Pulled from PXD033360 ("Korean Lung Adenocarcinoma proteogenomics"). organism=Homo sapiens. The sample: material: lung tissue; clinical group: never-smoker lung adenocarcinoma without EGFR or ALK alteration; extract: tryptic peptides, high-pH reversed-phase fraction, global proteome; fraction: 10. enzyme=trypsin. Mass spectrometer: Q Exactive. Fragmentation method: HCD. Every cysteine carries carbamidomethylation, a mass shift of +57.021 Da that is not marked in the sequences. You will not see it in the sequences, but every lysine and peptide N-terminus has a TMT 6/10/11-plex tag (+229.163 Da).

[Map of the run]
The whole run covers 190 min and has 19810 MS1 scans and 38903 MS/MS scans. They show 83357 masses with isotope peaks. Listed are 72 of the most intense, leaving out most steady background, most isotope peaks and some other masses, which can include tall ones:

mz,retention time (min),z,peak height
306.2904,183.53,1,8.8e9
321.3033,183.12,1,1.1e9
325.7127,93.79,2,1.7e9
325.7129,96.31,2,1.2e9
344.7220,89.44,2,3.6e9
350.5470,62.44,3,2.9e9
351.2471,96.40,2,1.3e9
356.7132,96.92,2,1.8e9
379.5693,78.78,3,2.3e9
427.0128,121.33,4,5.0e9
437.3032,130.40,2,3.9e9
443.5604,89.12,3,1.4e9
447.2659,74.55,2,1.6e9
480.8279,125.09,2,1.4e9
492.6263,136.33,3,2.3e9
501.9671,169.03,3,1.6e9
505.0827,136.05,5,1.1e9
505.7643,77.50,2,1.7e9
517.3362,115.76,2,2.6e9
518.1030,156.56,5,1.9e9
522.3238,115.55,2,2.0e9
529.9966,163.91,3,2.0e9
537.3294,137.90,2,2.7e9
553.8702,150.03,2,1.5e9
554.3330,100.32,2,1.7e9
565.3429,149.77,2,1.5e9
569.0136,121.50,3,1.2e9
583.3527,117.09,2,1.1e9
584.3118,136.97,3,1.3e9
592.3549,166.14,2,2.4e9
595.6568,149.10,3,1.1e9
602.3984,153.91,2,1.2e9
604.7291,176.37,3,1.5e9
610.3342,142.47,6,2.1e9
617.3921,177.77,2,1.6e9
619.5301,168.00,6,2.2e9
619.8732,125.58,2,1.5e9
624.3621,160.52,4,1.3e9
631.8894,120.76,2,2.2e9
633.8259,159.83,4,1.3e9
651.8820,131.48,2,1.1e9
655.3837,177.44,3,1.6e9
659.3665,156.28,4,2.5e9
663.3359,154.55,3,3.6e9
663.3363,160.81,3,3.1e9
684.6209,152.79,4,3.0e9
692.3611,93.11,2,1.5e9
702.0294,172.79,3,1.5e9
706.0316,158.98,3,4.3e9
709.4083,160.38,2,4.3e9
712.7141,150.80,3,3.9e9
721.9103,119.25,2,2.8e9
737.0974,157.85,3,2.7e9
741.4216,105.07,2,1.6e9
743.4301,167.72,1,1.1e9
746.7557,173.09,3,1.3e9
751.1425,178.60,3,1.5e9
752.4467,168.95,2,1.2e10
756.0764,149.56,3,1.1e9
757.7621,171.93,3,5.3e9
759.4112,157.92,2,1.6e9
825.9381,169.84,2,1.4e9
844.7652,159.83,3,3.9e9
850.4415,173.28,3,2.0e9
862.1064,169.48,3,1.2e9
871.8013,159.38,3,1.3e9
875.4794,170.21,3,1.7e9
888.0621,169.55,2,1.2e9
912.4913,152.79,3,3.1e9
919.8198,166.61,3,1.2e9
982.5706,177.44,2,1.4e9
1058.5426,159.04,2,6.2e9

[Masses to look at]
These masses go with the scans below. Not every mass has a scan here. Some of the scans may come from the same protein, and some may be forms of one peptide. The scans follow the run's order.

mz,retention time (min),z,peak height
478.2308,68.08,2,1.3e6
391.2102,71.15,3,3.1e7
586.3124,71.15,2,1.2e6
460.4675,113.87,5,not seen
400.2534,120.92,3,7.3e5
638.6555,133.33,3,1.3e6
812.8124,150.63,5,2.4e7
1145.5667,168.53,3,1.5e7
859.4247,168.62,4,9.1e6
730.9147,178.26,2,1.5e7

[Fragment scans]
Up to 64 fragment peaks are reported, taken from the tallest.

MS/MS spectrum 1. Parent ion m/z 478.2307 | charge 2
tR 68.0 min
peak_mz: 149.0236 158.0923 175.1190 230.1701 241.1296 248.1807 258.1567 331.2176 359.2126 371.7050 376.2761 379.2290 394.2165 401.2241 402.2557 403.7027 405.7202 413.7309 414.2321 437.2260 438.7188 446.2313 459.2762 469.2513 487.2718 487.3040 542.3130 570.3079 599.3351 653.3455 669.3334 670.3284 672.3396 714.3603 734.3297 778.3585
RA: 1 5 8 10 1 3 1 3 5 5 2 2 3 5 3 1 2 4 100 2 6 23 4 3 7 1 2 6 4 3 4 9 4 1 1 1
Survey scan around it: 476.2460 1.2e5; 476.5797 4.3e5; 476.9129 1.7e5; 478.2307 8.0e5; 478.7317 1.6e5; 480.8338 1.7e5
Matches: unassigned

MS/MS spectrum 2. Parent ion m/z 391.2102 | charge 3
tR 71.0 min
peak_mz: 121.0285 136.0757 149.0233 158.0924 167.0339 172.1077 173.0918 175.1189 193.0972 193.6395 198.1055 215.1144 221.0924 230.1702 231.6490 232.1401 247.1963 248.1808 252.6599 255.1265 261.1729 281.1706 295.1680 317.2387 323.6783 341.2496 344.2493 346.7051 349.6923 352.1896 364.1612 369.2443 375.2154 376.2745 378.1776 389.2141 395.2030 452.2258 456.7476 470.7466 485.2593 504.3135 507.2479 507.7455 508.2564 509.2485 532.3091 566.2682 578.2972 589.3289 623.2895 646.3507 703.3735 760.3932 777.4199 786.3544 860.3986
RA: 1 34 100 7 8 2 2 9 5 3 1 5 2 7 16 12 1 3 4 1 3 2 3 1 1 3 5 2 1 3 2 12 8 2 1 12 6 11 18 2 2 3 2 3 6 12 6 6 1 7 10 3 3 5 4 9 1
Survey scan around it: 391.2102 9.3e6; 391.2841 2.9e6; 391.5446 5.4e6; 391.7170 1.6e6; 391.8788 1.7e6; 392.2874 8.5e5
Matches: {"RYGGGGYGR": "confident"}
Protein: Serine/arginine-rich splicing factor 2 (SRSF2, Q01130)
Annotation:
* 136.0757 = imm(Y)
* 232.1401 = y2
* 389.2141 = b6^2
* 509.2485 = y5
* 452.2258 = y4
* 623.2895 = y7
* 175.1189 = y1
* 786.3544 = y8
* 230.1702 = tag ion
* 158.0924 = y1-17
* 589.3289 = b3-17
* 566.2682 = y6
* 395.2030 = y3
* 532.3091 = b2-17
* 193.0972 = int(YG-28)
* 215.1144 = y2-17
* 760.3932 = b6-17
* 777.4199 = b6
* 646.3507 = b4-17
* 193.6395 = b1^2
* 703.3735 = b5-17
* 352.1896 = b5-17^2
* 295.1680 = b3-17^2
* 221.0924 = int(YG)
* 470.7466 = b7^2
* 198.1055 = y3^2
* 378.1776 = y3-17
* 323.6783 = b4-17^2
* 255.1265 = y5^2

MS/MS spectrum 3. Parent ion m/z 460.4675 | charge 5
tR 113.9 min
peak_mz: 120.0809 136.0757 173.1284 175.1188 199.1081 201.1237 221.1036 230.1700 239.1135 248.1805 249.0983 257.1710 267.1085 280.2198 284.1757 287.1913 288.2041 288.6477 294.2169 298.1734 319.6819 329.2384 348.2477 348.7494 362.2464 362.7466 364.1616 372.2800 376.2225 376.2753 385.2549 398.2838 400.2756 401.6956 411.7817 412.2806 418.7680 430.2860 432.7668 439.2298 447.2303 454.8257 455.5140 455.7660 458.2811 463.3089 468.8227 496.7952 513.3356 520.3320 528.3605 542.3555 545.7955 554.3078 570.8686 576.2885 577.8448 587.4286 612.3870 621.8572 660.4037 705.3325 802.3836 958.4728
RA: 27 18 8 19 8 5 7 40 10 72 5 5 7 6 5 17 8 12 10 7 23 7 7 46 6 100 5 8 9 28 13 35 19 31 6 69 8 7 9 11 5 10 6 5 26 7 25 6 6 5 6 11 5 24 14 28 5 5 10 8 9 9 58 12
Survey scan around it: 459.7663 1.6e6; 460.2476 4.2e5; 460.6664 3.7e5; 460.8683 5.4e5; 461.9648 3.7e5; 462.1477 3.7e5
Matches: {"KHVLFGTVGVPEHTYR": "confident"}
Protein: Thy-1 membrane glycoprotein (THY1, P04216)
Annotation:
* 362.7466 = b2^2
* 412.2806 = b3^2
* 802.3836 = y6
* 230.1700 = tag ion
* 401.6956 = y6^2
* 576.2885 = y4
* 120.0809 = imm(F)
* 468.8227 = b4^2
* 175.1188 = y1
* 136.0757 = imm(Y)
* 570.8686 = b6^2
* 958.4728 = y8
* 288.6477 = y4^2
* 439.2298 = y3
* 542.3555 = b5^2
* 239.1135 = int(HT)
* 612.3870 = b7-18^2
* 294.2169 = b1^2
* 705.3325 = y5
* 173.1284 = int(TV-28)
* 221.1036 = int(HT-18)
* 267.1085 = int(EH)
* 587.4286 = b1
* 201.1237 = int(TV)
* 249.0983 = int(EH-18)
* 364.1616 = int(PEH)

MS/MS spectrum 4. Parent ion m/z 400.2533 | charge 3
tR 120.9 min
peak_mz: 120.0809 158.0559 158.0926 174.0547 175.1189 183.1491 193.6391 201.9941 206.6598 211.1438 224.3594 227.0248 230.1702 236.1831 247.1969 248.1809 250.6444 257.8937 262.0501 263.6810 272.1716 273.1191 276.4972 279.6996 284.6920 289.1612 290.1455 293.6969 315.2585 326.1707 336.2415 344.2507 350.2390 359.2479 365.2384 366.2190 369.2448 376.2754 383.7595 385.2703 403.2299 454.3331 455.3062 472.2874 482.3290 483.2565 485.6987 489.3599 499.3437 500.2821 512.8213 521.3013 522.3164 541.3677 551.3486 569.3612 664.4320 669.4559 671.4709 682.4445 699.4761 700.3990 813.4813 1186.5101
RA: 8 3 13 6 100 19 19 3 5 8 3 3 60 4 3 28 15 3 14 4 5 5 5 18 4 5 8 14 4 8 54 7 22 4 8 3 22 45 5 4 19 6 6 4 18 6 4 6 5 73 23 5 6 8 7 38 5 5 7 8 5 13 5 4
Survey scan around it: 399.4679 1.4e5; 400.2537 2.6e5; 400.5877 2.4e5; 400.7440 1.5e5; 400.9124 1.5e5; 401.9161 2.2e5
Matches: {"RLSLPLDR": "confident"}
Protein: Bifunctional heparan sulfate N-deacetylase/N-sulfotransferase 1 (NDST1, P52848)
Annotation:
* 175.1189 = y1
* 500.2821 = y4
* 230.1702 = tag ion
* 569.3612 = b3-17
* 512.8213 = b7^2
* 350.2390 = b4^2
* 193.6391 = b1^2
* 183.1491 = int(LP-28)
* 403.2299 = y3
* 482.3290 = b2-17
* 250.6444 = y4^2
* 293.6969 = b3^2
* 700.3990 = y6
* 158.0926 = y1-17
* 290.1455 = y2
* 682.4445 = b4-17
* 326.1707 = int(PLD)
* 211.1438 = int(LP)
* 671.4709 = a4
* 483.2565 = y4-17
* 455.3062 = b6^2
* 813.4813 = y7
* 699.4761 = b4
* 273.1191 = y2-17
* 284.6920 = b3-18^2

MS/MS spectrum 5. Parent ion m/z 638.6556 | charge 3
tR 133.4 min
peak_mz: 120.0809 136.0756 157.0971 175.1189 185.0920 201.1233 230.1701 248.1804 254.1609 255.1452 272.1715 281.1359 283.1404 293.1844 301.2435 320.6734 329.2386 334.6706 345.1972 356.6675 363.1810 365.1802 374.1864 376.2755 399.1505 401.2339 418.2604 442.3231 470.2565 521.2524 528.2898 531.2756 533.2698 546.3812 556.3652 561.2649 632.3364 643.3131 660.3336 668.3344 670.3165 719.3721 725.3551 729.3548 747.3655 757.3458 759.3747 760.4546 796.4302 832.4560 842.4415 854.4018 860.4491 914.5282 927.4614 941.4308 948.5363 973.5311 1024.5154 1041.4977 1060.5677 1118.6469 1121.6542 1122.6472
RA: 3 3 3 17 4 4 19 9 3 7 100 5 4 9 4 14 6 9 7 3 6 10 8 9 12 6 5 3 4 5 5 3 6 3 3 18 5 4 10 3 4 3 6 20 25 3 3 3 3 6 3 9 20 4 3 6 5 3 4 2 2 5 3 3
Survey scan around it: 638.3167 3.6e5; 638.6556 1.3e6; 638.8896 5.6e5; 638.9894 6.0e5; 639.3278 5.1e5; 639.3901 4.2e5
Matches: {"GNCVSLLSPSPEGDPR": "confident"}
Protein: Endoglin (ENG, P17813)
Annotation:
* 272.1715 = y2
* 747.3655 = b5
* 860.4491 = b6
* 729.3548 = b5-18
* 230.1701 = tag ion
* 561.2649 = b3
* 175.1189 = y1
* 399.1505 = int(PEGD)
* 660.3336 = b4
* 854.4018 = y8
* 255.1452 = y2-17
* 401.2339 = b2
* 832.4560 = a6
* 533.2698 = a3
* 941.4308 = y9
* 632.3364 = a4
* 201.1233 = int(SL)
* 643.3131 = b4-17
* 185.0920 = int(SP)
* 670.3165 = y6
* 842.4415 = b6-18
* 254.1609 = y2-18
* 157.0971 = int(SP-28)
* 757.3458 = y7
* 719.3721 = a5
* 973.5311 = b7
* 1060.5677 = b8

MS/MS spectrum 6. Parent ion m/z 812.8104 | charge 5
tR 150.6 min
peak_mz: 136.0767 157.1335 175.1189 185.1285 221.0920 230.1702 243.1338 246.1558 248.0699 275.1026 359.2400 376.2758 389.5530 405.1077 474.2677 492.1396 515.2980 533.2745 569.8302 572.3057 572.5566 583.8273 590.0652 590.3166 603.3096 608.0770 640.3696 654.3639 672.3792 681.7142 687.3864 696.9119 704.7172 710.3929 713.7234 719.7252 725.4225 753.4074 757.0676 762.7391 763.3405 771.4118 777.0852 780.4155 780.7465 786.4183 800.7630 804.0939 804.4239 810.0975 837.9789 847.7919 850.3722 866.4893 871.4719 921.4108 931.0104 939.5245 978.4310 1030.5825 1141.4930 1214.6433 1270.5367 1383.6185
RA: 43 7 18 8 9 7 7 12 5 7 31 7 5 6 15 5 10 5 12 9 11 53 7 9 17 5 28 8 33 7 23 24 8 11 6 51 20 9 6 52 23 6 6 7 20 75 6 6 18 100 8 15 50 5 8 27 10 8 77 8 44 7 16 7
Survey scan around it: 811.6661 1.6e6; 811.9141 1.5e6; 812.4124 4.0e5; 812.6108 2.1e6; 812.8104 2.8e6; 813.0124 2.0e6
Matches: {"STDRVLGAHILGPGAGEM[Oxidation]VNEAALALEYGASCEDIAR isolated at M+1": "probable"}
Protein: Dihydrolipoyl dehydrogenase, mitochondrial (DLD, P09622)
Annotation:
* 978.4310 = y9
* 583.8273 = b9^2
* 850.3722 = y7
* 1141.4930 = y10
* 136.0767 = imm(Y)
* 359.2400 = y3
* 640.3696 = b10^2
* 921.4108 = y8
* 696.9119 = b11^2
* 763.3405 = y6
* 725.4225 = b12^2
* 175.1189 = y1
* 603.3096 = y5
* 1270.5367 = y11
* 474.2677 = y4
* 246.1558 = y2
* 931.0104 = b17^2
* 515.2980 = b8^2
* 221.0920 = int(YG)
* 837.9789 = b15^2
* 185.1285 = int(AL)
* 157.1335 = int(AL-28)
* 243.1338 = int(LE)
* 1383.6185 = y12
* 230.1702 = tag ion
* 405.1077 = int(CED)
* 866.4893 = b16^2
* 492.1396 = int(SCED)
* 533.2745 = b3
* 389.5530 = b9^3
* 248.0699 = int(SC)

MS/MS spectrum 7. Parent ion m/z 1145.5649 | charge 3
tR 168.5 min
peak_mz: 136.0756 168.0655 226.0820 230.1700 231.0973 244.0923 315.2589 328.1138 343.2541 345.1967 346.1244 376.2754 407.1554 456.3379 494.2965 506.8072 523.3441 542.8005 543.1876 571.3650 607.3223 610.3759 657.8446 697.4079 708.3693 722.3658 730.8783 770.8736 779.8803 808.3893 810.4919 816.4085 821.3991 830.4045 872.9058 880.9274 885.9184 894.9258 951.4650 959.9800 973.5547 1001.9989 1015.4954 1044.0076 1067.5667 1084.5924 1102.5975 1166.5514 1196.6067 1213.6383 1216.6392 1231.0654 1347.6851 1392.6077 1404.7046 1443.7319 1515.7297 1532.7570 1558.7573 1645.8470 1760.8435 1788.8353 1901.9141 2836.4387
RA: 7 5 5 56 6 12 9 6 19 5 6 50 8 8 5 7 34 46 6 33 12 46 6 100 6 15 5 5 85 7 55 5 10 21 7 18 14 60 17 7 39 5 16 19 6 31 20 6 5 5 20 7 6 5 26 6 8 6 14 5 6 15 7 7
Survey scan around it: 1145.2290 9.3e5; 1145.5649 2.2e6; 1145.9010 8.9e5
Matches: {"LLDRNQDETEDTELQGMNEYLSSFK isolated at M+1": "probable"}
Protein: Chromodomain-helicase-DNA-binding protein 4 (CHD4, Q14839)
Annotation:
* 697.4079 = y4
* 779.8803 = b11^2
* 894.9258 = b13^2
* 230.1700 = tag ion
* 810.4919 = y5
* 376.2754 = y1
* 610.3759 = y3
* 542.8005 = b7^2
* 973.5547 = y6
* 523.3441 = y2
* 571.3650 = b3
* 1084.5924 = b7
* 1404.7046 = y10
* 830.4045 = b12^2
* 1216.6392 = y8
* 1102.5975 = y7
* 343.2541 = b1
* 1044.0076 = b16^2
* 951.4650 = b14^2
* 1015.4954 = b15^2
* 722.3658 = b10^2
* 1788.8353 = b13
* 1558.7573 = b11
* 885.9184 = b13-18^2
* 607.3223 = b8^2
* 244.0923 = int(QD)
* 821.3991 = b12-18^2
* 315.2589 = a1
* 456.3379 = b2
* 407.1554 = int(NEY)
* 1515.7297 = y11-17
* 1231.0654 = b19^2
* 1901.9141 = b14
* 136.0756 = imm(Y)
* 657.8446 = b9^2
* 231.0973 = int(ET)
* 1347.6851 = y9
* 1760.8435 = a13
* 1067.5667 = b7-17
* 328.1138 = int(DET-18)
* 1443.7319 = b10
* 346.1244 = int(DET)
* 1532.7570 = y11
* 1166.5514 = b18^2
* 770.8736 = b11-18^2
* 1645.8470 = y12
* 1196.6067 = b8-17
* 1213.6383 = b8

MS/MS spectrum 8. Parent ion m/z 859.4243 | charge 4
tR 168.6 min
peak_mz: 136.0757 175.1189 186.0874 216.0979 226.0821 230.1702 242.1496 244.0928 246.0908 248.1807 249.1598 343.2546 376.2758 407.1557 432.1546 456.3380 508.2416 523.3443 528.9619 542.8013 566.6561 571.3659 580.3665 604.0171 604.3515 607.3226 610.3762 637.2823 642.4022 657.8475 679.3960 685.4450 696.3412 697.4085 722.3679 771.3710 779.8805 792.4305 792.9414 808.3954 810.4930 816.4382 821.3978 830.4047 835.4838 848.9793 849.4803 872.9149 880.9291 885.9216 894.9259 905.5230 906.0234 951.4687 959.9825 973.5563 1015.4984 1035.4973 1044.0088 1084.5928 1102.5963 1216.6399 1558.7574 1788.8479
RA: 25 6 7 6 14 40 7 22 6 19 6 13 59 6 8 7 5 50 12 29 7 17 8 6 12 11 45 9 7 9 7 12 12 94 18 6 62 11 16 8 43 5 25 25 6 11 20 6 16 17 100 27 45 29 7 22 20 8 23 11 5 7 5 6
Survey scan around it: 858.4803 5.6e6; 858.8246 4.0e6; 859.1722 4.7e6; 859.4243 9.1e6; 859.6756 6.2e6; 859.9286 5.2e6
Matches: {"LLDRNQDETEDTELQGMNEYLSSFK isolated at M+1": "probable"}
Protein: Chromodomain-helicase-DNA-binding protein 4 (CHD4, Q14839)
Annotation:
* 894.9259 = b13^2
* 697.4085 = y4
* 779.8805 = b11^2
* 376.2758 = y1
* 523.3443 = y2
* 610.3762 = y3
* 810.4930 = y5
* 230.1702 = tag ion
* 951.4687 = b14^2
* 542.8013 = b7^2
* 830.4047 = b12^2
* 821.3978 = b12-18^2
* 136.0757 = imm(Y)
* 1044.0088 = b16^2
* 244.0928 = int(QD)
* 973.5563 = y6
* 1015.4984 = b15^2
* 722.3679 = b10^2
* 571.3659 = b3
* 885.9216 = b13-18^2
* 343.2546 = b1
* 607.3226 = b8^2
* 1084.5928 = b7
* 657.8475 = b9^2
* 1035.4973 = b16-17^2
* 432.1546 = int(GMNE)
* 242.1496 = int(LQ)
* 456.3380 = b2
* 1216.6399 = y8
* 679.3960 = y4-18
* 186.0874 = int(QG)
* 771.3710 = b11-17^2
* 246.0908 = int(MN)
* 1788.8479 = b13
* 216.0979 = int(QD-28)
* 407.1557 = int(NEY)
* 1558.7574 = b11
* 1102.5963 = y7

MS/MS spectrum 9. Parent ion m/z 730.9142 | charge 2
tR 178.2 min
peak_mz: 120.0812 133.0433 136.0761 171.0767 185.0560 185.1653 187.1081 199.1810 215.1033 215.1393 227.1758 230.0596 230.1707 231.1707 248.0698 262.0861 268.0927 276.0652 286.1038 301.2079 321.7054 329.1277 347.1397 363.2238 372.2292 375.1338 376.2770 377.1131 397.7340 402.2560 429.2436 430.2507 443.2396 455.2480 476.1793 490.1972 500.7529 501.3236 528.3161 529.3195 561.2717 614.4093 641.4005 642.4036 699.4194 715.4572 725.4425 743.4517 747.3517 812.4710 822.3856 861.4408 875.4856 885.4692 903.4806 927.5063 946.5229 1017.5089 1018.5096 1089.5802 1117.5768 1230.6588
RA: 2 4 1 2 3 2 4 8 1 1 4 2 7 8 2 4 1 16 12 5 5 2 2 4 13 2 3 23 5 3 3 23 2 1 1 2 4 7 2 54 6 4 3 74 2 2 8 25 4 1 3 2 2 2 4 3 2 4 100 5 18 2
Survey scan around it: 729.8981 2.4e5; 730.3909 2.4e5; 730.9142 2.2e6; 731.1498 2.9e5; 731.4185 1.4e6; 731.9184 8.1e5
Matches: {"AEVITCDVLLV": "confident"}
Protein: Dihydrolipoyl dehydrogenase, mitochondrial (DLD, P09622)
Annotation:
* 1018.5096 = b7
* 642.4036 = b4
* 529.3195 = b3
* 743.4517 = b5
* 377.1131 = int(TCD)
* 430.2507 = b2
* 1117.5768 = b8
* 276.0652 = int(CD)
* 725.4425 = b5-18
* 231.1707 = y2
* 199.1810 = int(LL-28)
* 230.1707 = tag ion
* 501.3236 = a3
* 301.2079 = b1
* 1089.5802 = a8
* 227.1758 = int(LL)
* 262.0861 = int(TC)
* 133.0433 = imm(C(cam))
* 903.4806 = b6
* 187.1081 = int(DV-28)
* 614.4093 = a4
* 402.2560 = a2
* 248.0698 = int(CD-28)
* 1230.6588 = b9
* 375.1338 = int(CDV)
* 490.1972 = int(ITCD)
* 715.4572 = a5
* 885.4692 = b6-18
* 875.4856 = a6
* 215.1033 = int(DV)
* 215.1393 = int(IT)
* 476.1793 = int(TCDV)

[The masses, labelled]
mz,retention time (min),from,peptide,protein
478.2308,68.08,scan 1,unlabelled,-
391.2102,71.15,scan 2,RYGGGGYGR,SRSF2
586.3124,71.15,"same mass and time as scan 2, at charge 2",RYGGGGYGR,SRSF2
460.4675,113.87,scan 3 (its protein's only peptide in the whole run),KHVLFGTVGVPEHTYR,THY1 (rests on one peptide)
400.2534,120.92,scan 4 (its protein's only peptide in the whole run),RLSLPLDR,NDST1 (rests on one peptide)
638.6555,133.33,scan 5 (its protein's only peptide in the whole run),GNCVSLLSPSPEGDPR,ENG (rests on one peptide)
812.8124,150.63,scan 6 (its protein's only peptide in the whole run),STDRVLGAHILGPGAGEM[Oxidation]VNEAALALEYGASCEDIAR isolated at M+1,DLD (rests on one peptide)
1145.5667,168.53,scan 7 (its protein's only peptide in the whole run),LLDRNQDETEDTELQGMNEYLSSFK isolated at M+1,CHD4 (rests on one peptide)
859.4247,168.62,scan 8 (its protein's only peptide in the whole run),LLDRNQDETEDTELQGMNEYLSSFK isolated at M+1,CHD4 (rests on one peptide)
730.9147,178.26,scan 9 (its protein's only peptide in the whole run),AEVITCDVLLV,DLD (rests on one peptide)

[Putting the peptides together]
- Scans 6 and 9: 2 peptides of Dihydrolipoyl dehydrogenase, mitochondrial (DLD, P09622). These scans cover residues 301-311 and 446-482 of its 509 residues.